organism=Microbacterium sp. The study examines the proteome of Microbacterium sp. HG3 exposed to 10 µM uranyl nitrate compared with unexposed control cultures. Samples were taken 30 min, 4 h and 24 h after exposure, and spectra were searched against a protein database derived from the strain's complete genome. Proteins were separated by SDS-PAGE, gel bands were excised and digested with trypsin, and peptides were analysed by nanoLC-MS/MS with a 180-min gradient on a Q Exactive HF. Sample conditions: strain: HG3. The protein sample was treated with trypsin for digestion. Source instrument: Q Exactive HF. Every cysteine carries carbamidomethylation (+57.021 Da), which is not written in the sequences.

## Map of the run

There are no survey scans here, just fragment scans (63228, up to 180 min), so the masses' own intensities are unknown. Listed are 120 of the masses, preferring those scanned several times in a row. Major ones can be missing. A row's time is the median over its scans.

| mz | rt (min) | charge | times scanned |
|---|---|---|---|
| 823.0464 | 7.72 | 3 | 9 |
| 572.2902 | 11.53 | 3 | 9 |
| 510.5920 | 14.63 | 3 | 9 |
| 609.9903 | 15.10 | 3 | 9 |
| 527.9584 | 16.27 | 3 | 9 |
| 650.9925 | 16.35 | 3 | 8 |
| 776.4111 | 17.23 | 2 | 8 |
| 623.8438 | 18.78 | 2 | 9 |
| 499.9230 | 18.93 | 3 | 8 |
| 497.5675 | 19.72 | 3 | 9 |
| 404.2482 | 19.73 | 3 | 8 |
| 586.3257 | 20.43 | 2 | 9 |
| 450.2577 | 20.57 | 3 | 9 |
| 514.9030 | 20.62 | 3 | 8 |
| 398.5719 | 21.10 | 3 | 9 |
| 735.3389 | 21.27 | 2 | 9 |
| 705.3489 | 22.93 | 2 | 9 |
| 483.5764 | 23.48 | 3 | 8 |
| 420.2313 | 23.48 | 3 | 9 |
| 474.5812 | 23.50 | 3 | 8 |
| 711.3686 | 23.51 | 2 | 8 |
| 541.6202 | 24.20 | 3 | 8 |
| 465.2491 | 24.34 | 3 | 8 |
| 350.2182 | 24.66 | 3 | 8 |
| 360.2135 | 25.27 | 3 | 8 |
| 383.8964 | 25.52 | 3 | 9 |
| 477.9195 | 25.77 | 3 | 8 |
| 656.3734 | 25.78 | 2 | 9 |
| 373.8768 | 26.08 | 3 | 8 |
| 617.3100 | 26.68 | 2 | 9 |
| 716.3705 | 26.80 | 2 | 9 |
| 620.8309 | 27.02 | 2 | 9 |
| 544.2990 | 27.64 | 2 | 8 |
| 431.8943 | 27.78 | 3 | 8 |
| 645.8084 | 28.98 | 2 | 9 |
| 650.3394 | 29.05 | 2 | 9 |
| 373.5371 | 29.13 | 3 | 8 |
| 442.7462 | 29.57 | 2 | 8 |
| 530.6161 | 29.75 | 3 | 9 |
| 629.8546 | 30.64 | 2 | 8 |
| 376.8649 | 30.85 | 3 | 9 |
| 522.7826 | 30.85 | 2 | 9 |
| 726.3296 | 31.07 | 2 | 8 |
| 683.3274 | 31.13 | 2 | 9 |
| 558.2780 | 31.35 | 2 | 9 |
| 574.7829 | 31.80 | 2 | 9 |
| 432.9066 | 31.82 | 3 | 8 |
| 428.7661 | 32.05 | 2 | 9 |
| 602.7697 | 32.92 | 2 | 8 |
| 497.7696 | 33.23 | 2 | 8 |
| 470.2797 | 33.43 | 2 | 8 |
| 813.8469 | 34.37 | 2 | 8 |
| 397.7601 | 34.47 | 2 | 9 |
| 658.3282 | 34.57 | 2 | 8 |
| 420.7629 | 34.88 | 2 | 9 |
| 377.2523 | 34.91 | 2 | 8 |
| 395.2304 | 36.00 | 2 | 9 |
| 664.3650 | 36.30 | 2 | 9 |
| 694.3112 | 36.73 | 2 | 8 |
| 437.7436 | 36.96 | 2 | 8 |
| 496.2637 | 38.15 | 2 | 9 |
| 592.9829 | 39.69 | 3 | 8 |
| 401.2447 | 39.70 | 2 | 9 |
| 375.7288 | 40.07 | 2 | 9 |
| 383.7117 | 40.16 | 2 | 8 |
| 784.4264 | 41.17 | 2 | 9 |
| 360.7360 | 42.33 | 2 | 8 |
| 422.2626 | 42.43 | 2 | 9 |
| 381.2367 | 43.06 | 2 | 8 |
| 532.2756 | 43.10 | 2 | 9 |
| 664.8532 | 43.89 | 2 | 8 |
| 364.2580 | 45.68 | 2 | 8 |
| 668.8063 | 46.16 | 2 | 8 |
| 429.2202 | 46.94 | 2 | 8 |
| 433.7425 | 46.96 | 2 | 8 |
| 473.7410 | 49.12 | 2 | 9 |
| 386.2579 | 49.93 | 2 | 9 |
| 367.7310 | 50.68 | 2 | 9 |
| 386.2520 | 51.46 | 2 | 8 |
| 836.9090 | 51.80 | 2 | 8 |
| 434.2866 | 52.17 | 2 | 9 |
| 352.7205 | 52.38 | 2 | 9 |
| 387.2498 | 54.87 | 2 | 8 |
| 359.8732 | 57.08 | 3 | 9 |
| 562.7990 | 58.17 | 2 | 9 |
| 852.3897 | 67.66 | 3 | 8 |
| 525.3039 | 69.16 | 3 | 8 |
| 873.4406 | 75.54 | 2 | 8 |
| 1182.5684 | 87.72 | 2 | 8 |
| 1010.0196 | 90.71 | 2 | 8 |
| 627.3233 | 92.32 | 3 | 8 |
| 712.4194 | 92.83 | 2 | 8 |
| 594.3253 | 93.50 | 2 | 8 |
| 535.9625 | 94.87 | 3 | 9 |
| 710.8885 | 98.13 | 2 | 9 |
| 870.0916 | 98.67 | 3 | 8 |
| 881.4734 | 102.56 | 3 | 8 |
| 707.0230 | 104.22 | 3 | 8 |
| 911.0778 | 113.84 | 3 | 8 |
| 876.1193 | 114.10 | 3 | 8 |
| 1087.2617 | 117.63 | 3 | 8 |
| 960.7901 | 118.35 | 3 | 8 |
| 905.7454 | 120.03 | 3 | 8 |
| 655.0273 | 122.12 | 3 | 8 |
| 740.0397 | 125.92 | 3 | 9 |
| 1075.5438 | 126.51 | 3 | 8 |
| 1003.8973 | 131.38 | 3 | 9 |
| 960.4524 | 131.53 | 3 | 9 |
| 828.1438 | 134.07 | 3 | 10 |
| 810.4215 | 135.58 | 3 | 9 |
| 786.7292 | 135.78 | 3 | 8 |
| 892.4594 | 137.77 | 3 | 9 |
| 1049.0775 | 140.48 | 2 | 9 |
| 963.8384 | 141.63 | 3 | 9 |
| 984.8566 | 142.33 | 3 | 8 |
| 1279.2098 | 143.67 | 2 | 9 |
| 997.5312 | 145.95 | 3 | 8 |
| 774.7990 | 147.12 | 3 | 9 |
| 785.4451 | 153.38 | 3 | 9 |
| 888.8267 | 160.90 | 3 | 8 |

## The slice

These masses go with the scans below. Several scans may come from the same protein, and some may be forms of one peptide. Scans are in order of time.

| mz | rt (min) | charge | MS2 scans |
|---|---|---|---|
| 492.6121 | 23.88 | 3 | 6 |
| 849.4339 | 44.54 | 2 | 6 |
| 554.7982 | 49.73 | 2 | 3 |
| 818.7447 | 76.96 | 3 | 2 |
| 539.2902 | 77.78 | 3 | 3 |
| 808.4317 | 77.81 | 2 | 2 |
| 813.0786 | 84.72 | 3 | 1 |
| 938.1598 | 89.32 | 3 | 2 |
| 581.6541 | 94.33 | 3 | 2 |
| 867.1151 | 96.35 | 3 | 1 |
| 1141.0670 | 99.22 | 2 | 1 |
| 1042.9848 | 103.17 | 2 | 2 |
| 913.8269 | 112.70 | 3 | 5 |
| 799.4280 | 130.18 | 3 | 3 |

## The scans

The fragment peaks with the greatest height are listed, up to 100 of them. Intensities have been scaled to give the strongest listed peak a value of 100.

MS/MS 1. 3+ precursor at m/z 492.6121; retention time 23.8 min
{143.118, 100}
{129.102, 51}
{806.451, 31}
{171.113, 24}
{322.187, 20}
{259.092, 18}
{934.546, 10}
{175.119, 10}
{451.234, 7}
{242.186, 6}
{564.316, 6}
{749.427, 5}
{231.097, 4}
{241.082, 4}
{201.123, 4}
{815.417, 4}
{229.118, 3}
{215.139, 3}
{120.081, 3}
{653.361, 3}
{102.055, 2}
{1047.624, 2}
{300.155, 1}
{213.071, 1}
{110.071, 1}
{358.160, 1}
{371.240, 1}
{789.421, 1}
Match: AVEEIKGGKIEFR
Confidence in the match: confident, 99%
Source protein: 50S ribosomal protein L1 (rplA, A0ACD4B4H9, Microbacterium maritypicum)
Fragment assignments: a2+ = 143.118, y7+ = 806.451, b2+ = 171.113, y2+ = 322.187, int EE = 259.092, y8+ = 934.546, y1+ = 175.119, y3+ = 451.234, int IK = 242.186, y4+ = 564.316, y6+ = 749.427, int EE-CO = 231.097, int EE-H2O = 241.082, int VE-CO = 201.123, int VE = 229.118, F immonium = 120.081, y11++ = 653.361, E immonium = 102.055, y9+ = 1047.624, b3+ = 300.155, int VEE = 358.160, int KGGK = 371.240, y7-NH3+ = 789.421

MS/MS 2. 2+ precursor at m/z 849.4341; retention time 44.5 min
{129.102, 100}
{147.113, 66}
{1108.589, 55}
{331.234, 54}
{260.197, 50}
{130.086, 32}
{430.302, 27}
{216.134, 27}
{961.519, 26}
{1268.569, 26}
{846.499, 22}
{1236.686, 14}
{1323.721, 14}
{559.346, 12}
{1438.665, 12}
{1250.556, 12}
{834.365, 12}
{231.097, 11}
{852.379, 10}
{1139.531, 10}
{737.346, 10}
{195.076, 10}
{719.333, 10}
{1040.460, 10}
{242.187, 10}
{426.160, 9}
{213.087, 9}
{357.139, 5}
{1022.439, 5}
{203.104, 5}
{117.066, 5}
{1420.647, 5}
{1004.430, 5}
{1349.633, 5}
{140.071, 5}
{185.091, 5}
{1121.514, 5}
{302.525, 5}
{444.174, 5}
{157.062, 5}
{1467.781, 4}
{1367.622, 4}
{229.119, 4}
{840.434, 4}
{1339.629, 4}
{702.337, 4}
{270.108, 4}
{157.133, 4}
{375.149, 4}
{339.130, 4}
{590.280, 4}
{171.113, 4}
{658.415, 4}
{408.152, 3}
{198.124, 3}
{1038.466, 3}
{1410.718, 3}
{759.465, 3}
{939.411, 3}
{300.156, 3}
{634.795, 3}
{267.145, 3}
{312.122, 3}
Match: ETGSSKFDSTVEVALK
Confidence in the match: confident, 99%
Source protein: 50S ribosomal protein L1 (rplA, A0ACD4B4H9, Microbacterium maritypicum)
Fragment assignments: y1-H2O+ = 129.102, y1+ = 147.113, y10+ = 1108.589, y3+ = 331.234, y2+ = 260.197, y1-NH3+ = 130.086, y4+ = 430.302, int SK = 216.134, y9+ = 961.519, b12+ = 1268.569, y8+ = 846.499, y11+ = 1236.686, y12+ = 1323.721, y5+ = 559.346, b14+ = 1438.665, b12-H2O+ = 1250.556, b8-H2O+ = 834.365, b2+ = 231.097, b8+ = 852.379, b11+ = 1139.531, b7+ = 737.346, b7-H2O+ = 719.333, b10+ = 1040.460, y2-H2O+ = 242.187, b2-H2O+ = 213.087, b4-H2O+ = 357.139, b10-H2O+ = 1022.439, a2+ = 203.104, b14-H2O+ = 1420.647, b13-H2O+ = 1349.633, b11-H2O+ = 1121.514, b5-H2O+ = 444.174, y14+ = 1467.781, b13+ = 1367.622, int VE = 229.119, p-H2O++ = 840.434, b3-H2O+ = 270.108, b4+ = 375.149, b6+ = 590.280, int VA = 171.113, y6+ = 658.415, int SK-H2O = 198.124, y7+ = 759.465, b9+ = 939.411, int EVA = 300.156, b12++ = 634.795

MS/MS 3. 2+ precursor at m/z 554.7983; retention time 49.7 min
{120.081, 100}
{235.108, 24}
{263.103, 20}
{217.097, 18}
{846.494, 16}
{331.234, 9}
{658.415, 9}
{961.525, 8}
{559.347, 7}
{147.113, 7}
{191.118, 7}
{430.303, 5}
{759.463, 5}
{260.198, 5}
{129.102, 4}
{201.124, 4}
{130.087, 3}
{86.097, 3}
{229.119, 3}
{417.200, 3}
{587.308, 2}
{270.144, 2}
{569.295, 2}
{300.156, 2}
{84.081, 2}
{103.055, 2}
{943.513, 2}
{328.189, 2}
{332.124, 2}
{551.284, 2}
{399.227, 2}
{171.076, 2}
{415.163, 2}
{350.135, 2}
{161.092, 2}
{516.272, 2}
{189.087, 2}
Relative to scan 2, the neutral mass is about 589.27 Da lighter. The peaks in common include scan 2's y2+, y3+, y4+, y5+, y6+, y7+, y8+ and y9+. Moved by the same mass: scan 2's b8+ to 263.103 (b2+ here), b9+ to 350.135 (b3+ here).
Match: FDSTVEVALK
Confidence in the match: confident, 99%
Source protein: 50S ribosomal protein L1 (rplA, A0ACD4B4H9, Microbacterium maritypicum)
Fragment assignments: F immonium = 120.081, a2+ = 235.108, b2+ = 263.103, y8+ = 846.494, y3+ = 331.234, y6+ = 658.415, y9+ = 961.525, y5+ = 559.347, y1+ = 147.113, y4+ = 430.303, y7+ = 759.463, y2+ = 260.198, y1-H2O+ = 129.102, int TV = 201.124, y1-NH3+ = 130.087, L/I immonium = 86.097, int VE = 229.119, int STVE = 417.200, int EVA = 300.156, K-NH3 immonium = 84.081, y9-H2O+ = 943.513, int VEV = 328.189, b3-H2O+ = 332.124, int VEVA = 399.227, int ST-H2O = 171.076, b3+ = 350.135, int ST-CO = 161.092, int ST = 189.087

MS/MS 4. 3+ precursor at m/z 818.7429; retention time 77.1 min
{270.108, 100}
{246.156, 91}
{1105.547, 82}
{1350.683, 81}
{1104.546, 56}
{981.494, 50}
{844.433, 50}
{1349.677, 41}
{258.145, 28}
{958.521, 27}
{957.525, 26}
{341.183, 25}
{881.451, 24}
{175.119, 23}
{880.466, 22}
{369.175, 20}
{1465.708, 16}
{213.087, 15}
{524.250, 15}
Match: RVQFTPDLM[Oxidation]PGDVTGSLVYDAR picked at isotope +1
Confidence in the match: fairly confident, 90%
Source protein: MoxR family ATPase (F6W70_05950, A0AAD3X435, Microbacterium maritypicum)
Fragment assignments: int PGD = 270.108, y2+ = 246.156, b9+ isotope = 1105.547, y13+ isotope = 1350.683, b9+ = 1104.546, y9+ = 981.494, b7+ = 844.433, y13+ = 1349.677, int VTG = 258.145, b8+ isotope = 958.521, b8+ = 957.525, y1+ = 175.119, y8+ = 880.466, int PGDV = 369.175, int PD = 213.087, y4+ = 524.250

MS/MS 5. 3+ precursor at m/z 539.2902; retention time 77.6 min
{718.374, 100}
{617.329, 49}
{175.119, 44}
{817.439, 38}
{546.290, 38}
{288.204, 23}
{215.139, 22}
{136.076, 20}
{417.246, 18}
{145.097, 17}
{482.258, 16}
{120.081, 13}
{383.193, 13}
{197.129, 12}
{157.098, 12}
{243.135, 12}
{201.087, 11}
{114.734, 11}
Match: ELTGVEAVVTAEEIR
Confidence in the match: confident, 99%
Source protein: MoxR family ATPase (F6W70_05950, A0AAD3X435, Microbacterium maritypicum)
Fragment assignments: y6+ = 718.374, y5+ = 617.329, y1+ = 175.119, y7+ = 817.439, y4+ = 546.290, y2+ = 288.204, a2+ = 215.139, y3+ = 417.246, b5-H2O+ = 482.258, b4-H2O+ = 383.193, int GV = 157.098, b2+ = 243.135, int EA = 201.087

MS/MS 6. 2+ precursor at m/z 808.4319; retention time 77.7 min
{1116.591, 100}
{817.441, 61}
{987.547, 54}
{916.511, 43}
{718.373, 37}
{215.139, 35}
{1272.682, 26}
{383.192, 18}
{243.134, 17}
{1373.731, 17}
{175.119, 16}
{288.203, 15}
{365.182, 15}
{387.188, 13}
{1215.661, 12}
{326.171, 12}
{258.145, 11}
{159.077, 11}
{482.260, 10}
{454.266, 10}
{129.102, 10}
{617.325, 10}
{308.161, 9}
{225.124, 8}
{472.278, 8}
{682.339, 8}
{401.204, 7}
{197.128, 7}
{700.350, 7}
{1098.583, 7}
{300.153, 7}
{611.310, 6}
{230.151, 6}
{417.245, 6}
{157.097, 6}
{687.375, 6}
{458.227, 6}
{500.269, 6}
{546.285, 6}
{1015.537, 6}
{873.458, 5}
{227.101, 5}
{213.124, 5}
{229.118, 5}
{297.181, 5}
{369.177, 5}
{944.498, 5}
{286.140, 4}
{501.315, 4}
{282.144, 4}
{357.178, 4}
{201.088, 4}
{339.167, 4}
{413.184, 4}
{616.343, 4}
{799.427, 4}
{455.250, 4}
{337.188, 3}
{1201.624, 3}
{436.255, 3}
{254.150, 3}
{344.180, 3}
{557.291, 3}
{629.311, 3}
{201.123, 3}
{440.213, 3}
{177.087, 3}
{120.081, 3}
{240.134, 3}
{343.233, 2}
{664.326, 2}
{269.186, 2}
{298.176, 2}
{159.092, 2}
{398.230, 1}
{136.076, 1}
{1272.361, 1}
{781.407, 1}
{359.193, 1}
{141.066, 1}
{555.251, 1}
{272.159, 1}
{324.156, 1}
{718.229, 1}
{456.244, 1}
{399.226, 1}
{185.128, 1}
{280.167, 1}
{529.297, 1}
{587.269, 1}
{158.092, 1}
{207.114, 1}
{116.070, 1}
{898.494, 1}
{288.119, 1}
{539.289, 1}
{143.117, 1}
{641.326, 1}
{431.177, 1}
Same neutral mass as scan 5, at another charge and at about the same time. Recurring here: that scan's b2+, y1+, y2+, y3+, y4+, y5+, y6+ and y7+.
Match: ELTGVEAVVTAEEIR
Confidence in the match: confident, 99%
Source protein: MoxR family ATPase (F6W70_05950, A0AAD3X435, Microbacterium maritypicum)
Fragment assignments: y10+ = 1116.591, y7+ = 817.441, y9+ = 987.547, y8+ = 916.511, y6+ = 718.373, a2+ = 215.139, y12+ = 1272.682, b4-H2O+ = 383.192, b2+ = 243.134, y13+ = 1373.731, y1+ = 175.119, y2+ = 288.203, int TGVE = 387.188, y11+ = 1215.661, b3-H2O+ = 326.171, int TGV = 258.145, int TG = 159.077, b5-H2O+ = 482.260, int GV-CO = 129.102, y5+ = 617.325, b2-H2O+ = 225.124, a5+ = 472.278, b7-H2O+ = 682.339, b4+ = 401.204, b7+ = 700.350, y10-H2O+ = 1098.583, int VEA = 300.153, b6-H2O+ = 611.310, y3+ = 417.245, int GV = 157.097, y13++ = 687.375, b5+ = 500.269, y4+ = 546.285, int VE = 229.118, int GVE = 286.140, int VEA-H2O = 282.144, int GVEA = 357.178, int EA = 201.088, b8+ = 799.427, int LTG-H2O = 254.150, b3+ = 344.180, b6+ = 629.311, int VT = 201.123, int TGV-H2O = 240.134, b8-H2O+ = 781.407, int TG-H2O = 141.066, int LTG = 272.159, int VEAV = 399.226, y1-NH3+ = 158.092, b9+ = 898.494, int TAEE = 431.177

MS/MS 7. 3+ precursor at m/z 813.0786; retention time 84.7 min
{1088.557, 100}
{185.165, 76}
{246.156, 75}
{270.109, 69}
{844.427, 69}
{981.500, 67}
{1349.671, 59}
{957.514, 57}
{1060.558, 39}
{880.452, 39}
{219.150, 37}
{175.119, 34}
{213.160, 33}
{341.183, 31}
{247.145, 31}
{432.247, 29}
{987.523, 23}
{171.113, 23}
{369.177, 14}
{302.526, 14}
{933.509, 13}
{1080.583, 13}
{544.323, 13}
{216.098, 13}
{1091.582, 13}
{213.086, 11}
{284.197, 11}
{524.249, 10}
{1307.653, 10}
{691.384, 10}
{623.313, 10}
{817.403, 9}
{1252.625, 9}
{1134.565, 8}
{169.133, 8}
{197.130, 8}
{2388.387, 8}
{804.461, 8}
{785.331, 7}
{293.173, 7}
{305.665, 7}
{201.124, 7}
Match: RVQFTPDLMPGDVTGSLVYDAR
Confidence in the match: confident, 99%
Source protein: MoxR family ATPase (F6W70_05950, A0AAD3X435, Microbacterium maritypicum)
Fragment assignments: b9+ = 1088.557, int LV-CO = 185.165, y2+ = 246.156, int PGD = 270.109, b7+ = 844.427, y9+ = 981.500, y13+ = 1349.671, b8+ = 957.514, a9+ = 1060.558, y8+ = 880.452, y1+ = 175.119, int LV = 213.160, int PGDV = 369.177, int PD = 213.086, y4+ = 524.249, y5+ = 623.313, y12+ = 1252.625, int VT = 201.124
Another precursor seems to contribute: VFATDSAELFAGAGLR [z=2] - b2+ = 247.145, y6+ = 544.323, y7+ = 691.384, y11+ = 1091.582, y13+ = 1307.653

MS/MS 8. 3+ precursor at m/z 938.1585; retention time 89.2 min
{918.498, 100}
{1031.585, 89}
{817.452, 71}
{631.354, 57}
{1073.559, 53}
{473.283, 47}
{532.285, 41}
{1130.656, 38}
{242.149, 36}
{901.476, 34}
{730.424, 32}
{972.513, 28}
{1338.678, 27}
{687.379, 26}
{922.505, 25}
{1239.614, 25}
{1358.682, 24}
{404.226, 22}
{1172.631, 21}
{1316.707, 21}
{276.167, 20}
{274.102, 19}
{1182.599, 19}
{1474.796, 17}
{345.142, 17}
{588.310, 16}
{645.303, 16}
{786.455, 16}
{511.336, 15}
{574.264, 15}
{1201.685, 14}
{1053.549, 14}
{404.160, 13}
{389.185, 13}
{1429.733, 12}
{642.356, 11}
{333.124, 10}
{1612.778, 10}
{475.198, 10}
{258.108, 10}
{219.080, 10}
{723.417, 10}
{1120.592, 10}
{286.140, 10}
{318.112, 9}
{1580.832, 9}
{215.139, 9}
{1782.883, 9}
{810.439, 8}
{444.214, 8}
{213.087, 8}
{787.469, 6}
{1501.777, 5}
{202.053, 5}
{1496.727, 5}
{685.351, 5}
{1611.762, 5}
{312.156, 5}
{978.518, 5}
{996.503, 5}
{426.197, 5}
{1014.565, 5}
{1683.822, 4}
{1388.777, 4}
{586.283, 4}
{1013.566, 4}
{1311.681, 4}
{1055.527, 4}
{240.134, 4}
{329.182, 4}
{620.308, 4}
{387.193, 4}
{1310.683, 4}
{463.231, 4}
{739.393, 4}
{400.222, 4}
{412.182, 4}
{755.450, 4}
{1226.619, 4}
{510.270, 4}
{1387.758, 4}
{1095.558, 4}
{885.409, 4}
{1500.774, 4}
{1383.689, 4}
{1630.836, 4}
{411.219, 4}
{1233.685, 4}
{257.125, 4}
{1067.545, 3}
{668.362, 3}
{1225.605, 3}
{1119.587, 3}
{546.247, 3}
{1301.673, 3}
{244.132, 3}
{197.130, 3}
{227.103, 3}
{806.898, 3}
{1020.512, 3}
Match: LQLRPDAQMEGVSADAVLTSVVQQTR
Confidence in the match: confident, 99%
Source protein: MoxR family ATPase (F6W70_05950, A0AAD3X435, Microbacterium maritypicum)
Fragment assignments: y8+ = 918.498, y9+ = 1031.585, y7+ = 817.452, y5+ = 631.354, y4+ = 532.285, y10+ = 1130.656, b2+ = 242.149, y8-NH3+ = 901.476, y6+ = 730.424, b12+ = 1338.678, b8+ = 922.505, b11+ = 1239.614, y3+ = 404.226, y12+ = 1316.707, y2+ = 276.167, int SAD = 274.102, b10+ = 1182.599, y14+ = 1474.796, int SADA = 345.142, b4+ = 511.336, y11+ = 1201.685, b9+ = 1053.549, int ADA = 258.108, b6+ = 723.417, int EGV = 286.140, int MEG = 318.112, int LT = 215.139, int PD = 213.087, b14+ = 1496.727, b15+ = 1611.762, y9-NH3+ = 1014.565, y9-H2O+ = 1013.566, b11++ = 620.308, y3-NH3+ = 387.193, b25-H2O++ = 1310.683, y7-H2O++ = 400.222, int PDAQ = 412.182, y13+ = 1387.758, int QQ = 257.125, int LT-H2O = 197.130

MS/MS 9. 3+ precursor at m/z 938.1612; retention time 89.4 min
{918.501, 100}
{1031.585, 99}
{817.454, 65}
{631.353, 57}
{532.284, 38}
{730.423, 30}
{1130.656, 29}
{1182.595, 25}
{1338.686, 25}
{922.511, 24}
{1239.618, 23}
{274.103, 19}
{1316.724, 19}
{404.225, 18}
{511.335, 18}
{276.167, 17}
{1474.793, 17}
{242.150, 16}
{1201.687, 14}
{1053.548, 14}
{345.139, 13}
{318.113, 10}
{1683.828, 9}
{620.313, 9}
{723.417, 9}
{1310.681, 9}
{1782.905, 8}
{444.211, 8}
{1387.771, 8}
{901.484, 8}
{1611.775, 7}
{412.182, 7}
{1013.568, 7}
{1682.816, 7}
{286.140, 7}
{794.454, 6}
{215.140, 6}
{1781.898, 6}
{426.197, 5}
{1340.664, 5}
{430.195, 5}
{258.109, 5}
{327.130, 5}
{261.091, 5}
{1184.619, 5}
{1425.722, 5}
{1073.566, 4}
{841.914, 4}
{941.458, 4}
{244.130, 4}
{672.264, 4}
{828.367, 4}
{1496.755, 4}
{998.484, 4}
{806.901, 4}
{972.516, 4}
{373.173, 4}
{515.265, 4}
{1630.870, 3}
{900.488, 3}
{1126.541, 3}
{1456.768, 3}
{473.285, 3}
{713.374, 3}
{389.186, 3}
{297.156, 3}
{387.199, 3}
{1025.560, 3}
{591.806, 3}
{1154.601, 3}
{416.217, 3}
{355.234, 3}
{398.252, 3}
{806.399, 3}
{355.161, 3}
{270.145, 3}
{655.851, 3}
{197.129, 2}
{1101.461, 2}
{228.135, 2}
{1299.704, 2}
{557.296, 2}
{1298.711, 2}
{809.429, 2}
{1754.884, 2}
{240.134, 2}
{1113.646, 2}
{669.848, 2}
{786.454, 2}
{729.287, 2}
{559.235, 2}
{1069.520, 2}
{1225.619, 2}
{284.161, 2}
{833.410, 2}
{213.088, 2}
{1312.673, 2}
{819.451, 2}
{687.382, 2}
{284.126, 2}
Same precursor as scan 8 and at about the same time. Recurring here: scan 8's y6+, y7+, y8+, y9+, y10+, y11+, y12+ and y14+.
Match: LQLRPDAQMEGVSADAVLTSVVQQTR
Confidence in the match: confident, 99%
Source protein: MoxR family ATPase (F6W70_05950, A0AAD3X435, Microbacterium maritypicum)
Fragment assignments: y8+ = 918.501, y9+ = 1031.585, y7+ = 817.454, y5+ = 631.353, y4+ = 532.284, y6+ = 730.423, y10+ = 1130.656, b10+ = 1182.595, b12+ = 1338.686, b8+ = 922.511, b11+ = 1239.618, int SAD = 274.103, y12+ = 1316.724, y3+ = 404.225, b4+ = 511.335, y2+ = 276.167, y14+ = 1474.793, b2+ = 242.150, y11+ = 1201.687, b9+ = 1053.548, int SADA = 345.139, int MEG = 318.113, b16+ isotope = 1683.828, b11++ = 620.313, b6+ = 723.417, b25-H2O++ = 1310.681, b17+ isotope = 1782.905, y8-NH3+ = 901.484, b15+ = 1611.775, int PDAQ = 412.182, y9-H2O+ = 1013.568, b16+ = 1682.816, int EGV = 286.140, b7+ = 794.454, int LT = 215.140, b17+ = 1781.898, int ADA = 258.109, int ME = 261.091, b13+ = 1425.722, b16++ = 841.914, int GVS = 244.130, int PDAQME = 672.264, b14+ = 1496.755, b15++ isotope = 806.901, int EGVS = 373.173, y16+ = 1630.870, y8-H2O+ = 900.488, y14-H2O+ = 1456.768, y3-NH3+ = 387.199, a9+ = 1025.560, b10++ = 591.806, a10+ = 1154.601, b3+ = 355.234, int QLR = 398.252, b15++ = 806.399, int LT-H2O = 197.129, int VQ = 228.135, y12-NH3+ = 1299.704, y12-H2O+ = 1298.711, b12++ = 669.848, int PD = 213.088, int PDA = 284.126

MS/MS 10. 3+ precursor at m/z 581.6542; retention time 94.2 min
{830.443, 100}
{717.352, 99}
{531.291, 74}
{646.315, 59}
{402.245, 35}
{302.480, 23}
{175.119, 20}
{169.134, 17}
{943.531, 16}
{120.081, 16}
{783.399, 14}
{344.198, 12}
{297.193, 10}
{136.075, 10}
Match: AGPVFTNILLADEINR
Confidence in the match: fairly confident, 90%
Source protein: MoxR family ATPase (F6W70_05950, A0AAD3X435, Microbacterium maritypicum)
Fragment assignments: y7+ = 830.443, y6+ = 717.352, y4+ = 531.291, y5+ = 646.315, y3+ = 402.245, y1+ = 175.119, y8+ = 943.531, F immonium = 120.081, b8-NH3+ = 783.399, int PVF = 344.198

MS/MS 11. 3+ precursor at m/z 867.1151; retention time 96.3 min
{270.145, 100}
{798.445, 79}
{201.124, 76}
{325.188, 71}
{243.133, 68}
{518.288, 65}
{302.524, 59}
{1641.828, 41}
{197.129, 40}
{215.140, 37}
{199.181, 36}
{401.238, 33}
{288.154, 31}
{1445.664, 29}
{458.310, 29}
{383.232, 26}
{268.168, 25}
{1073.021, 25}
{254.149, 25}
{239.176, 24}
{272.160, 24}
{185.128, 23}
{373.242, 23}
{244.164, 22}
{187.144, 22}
Match: no confident match

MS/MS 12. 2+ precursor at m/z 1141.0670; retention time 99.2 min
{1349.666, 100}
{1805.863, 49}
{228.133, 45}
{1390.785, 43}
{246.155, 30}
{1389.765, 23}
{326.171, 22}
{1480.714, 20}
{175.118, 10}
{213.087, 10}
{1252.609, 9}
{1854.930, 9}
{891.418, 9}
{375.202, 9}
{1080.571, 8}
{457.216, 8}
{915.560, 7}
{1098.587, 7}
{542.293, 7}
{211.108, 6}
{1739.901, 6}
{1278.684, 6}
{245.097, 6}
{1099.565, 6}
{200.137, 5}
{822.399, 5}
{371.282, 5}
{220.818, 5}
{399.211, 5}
Against scan 7, the neutral mass is about 156.09 Da lighter. The peaks in common include scan 7's y1+, y2+, y12+ and y13+.
Match: VQFTPDLMPGDVTGSLVYDAR
Confidence in the match: fairly confident, 90%
Source protein: MoxR family ATPase (F6W70_05950, A0AAD3X435, Microbacterium maritypicum)
Fragment assignments: y13+ = 1349.666, y17+ = 1805.863, b2+ = 228.133, y2+ = 246.155, int PDL = 326.171, y14+ = 1480.714, y1+ = 175.118, int PD = 213.087, y12+ = 1252.609, b3+ = 375.202, y10+ = 1080.571, b2-NH3+ = 211.108, a2+ = 200.137
Another precursor seems to contribute: KANLDFSDPYVDSLQSLLVR [z=2] - b5+ = 542.293, b8+ = 891.418, y8+ = 915.560, y12+ = 1389.765

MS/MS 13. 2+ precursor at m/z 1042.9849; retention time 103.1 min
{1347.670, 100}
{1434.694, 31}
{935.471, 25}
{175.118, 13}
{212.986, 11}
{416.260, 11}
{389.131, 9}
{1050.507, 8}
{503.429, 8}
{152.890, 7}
Match: VSADDYSPSLDWAFDVAAR
Confidence in the match: fairly confident, 90%
Fragment assignments: y12+ = 1347.670, y13+ = 1434.694, y8+ = 935.471, y1+ = 175.118, y4+ = 416.260, int SADD = 389.131, y9+ = 1050.507

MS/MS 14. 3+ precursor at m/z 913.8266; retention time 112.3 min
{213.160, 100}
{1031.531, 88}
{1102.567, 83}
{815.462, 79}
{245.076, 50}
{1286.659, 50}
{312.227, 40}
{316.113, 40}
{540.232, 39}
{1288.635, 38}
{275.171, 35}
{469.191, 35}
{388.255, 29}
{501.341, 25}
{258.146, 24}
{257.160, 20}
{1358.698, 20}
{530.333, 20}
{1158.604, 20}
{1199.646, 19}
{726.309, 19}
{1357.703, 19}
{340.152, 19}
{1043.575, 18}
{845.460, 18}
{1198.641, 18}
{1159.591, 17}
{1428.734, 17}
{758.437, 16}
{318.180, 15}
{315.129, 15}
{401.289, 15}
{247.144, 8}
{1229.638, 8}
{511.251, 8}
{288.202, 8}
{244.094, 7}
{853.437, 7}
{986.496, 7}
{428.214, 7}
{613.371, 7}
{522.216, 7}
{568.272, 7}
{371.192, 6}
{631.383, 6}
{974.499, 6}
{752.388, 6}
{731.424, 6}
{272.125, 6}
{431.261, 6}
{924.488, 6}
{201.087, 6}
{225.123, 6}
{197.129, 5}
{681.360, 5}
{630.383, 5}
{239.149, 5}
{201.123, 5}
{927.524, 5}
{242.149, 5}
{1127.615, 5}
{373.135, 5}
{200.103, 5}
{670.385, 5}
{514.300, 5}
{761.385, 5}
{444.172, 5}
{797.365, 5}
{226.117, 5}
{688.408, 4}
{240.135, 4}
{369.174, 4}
Match: VIVFATGPAAEAAIAAGADEVGGAELIQK
Confidence in the match: confident, 99%
Source protein: 50S ribosomal protein L1 (rplA, A0ACD4B4H9, Microbacterium maritypicum)
Fragment assignments: b2+ = 213.160, y8+ = 815.462, int DE = 245.076, y13+ = 1286.659, b3+ = 312.227, int ADE = 316.113, y2+ = 275.171, y3+ = 388.255, y4+ = 501.341, y2-NH3+ = 258.146, y2-H2O+ = 257.160, y14+ isotope = 1358.698, b5+ = 530.333, y11+ = 1158.604, b13+ isotope = 1199.646, y14+ = 1357.703, y10+ = 1043.575, b13+ = 1198.641, y15+ = 1428.734, y7+ = 758.437, int VFA = 318.180, int AGAD = 315.129, int VF = 247.144, y12+ = 1229.638, int PAAEAA = 511.251, int GAD = 244.094, b6-H2O+ = 613.371, int GAEL = 371.192, b6+ = 631.383, int AAE = 272.125, int AE = 201.087, y5+ = 630.383, b10+ = 927.524, int IQ = 242.149, b12+ = 1127.615, int GADE = 373.135, int AAG = 200.103, b7-H2O+ = 670.385, int GPA = 226.117, b7+ = 688.408, int PAA = 240.135

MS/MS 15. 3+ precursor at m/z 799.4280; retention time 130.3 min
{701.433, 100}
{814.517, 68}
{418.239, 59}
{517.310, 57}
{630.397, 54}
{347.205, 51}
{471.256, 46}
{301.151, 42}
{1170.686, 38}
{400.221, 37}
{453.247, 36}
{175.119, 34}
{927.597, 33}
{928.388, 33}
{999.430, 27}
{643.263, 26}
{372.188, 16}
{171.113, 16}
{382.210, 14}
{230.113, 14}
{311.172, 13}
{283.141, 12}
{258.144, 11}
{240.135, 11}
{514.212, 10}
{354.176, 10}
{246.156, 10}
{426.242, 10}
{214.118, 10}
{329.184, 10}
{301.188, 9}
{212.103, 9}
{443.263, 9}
Match: VASAAAPASEEELGDALLALVATAR
Confidence in the match: confident, 99%
Fragment assignments: y7+ = 701.433, y8+ = 814.517, y4+ = 418.239, y5+ = 517.310, y6+ = 630.397, y3+ = 347.205, b6+ = 471.256, int ASAA = 301.151, y12+ = 1170.686, b5+ = 400.221, b6-H2O+ = 453.247, y1+ = 175.119, y9+ = 927.597, b2+ = 171.113, b5-H2O+ = 382.210, int ASA = 230.113, b4-H2O+ = 311.172, b3+ = 258.144, b3-H2O+ = 240.135, int PASEE = 514.212, y2+ = 246.156, int AAA = 214.118, b4+ = 329.184, a4+ = 301.188, int ASA-H2O = 212.103, a6+ = 443.263

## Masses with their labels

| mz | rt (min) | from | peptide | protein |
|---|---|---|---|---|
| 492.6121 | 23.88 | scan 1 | AVEEIKGGKIEFR | rplA |
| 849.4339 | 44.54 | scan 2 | ETGSSKFDSTVEVALK | rplA |
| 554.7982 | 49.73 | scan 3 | FDSTVEVALK | rplA |
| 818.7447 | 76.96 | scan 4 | RVQFTPDLM[Oxidation]PGDVTGSLVYDAR picked at isotope +1 | MoxR family ATPase (A0AAD3X435) |
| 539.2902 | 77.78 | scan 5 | ELTGVEAVVTAEEIR | MoxR family ATPase (A0AAD3X435) |
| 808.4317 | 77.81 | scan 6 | ELTGVEAVVTAEEIR | MoxR family ATPase (A0AAD3X435) |
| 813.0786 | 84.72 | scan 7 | RVQFTPDLMPGDVTGSLVYDAR | MoxR family ATPase (A0AAD3X435) |
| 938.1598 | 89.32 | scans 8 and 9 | LQLRPDAQMEGVSADAVLTSVVQQTR | MoxR family ATPase (A0AAD3X435) |
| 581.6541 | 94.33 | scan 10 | AGPVFTNILLADEINR | MoxR family ATPase (A0AAD3X435) |
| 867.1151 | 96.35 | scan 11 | unknown | - |
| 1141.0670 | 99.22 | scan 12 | VQFTPDLMPGDVTGSLVYDAR | MoxR family ATPase (A0AAD3X435) |
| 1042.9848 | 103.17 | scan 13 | VSADDYSPSLDWAFDVAAR | - |
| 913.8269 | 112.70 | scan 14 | VIVFATGPAAEAAIAAGADEVGGAELIQK | rplA |
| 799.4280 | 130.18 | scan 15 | VASAAAPASEEELGDALLALVATAR | - |

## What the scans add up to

- Scans 1, 2, 3 and 14: 4 peptides of 50S ribosomal protein L1 (rplA, A0ACD4B4H9, Microbacterium maritypicum). These scans cover residues 32-47, 75-103 and 152-164 of its 229 residues.
- Scans 4, 5, 6, 7, 8, 9, 10 and 12: 5 peptides of MoxR family ATPase (F6W70_05950, A0AAD3X435, Microbacterium maritypicum). These scans cover residues 75-96, 104-119, 204-218 and 295-320 of its 323 residues.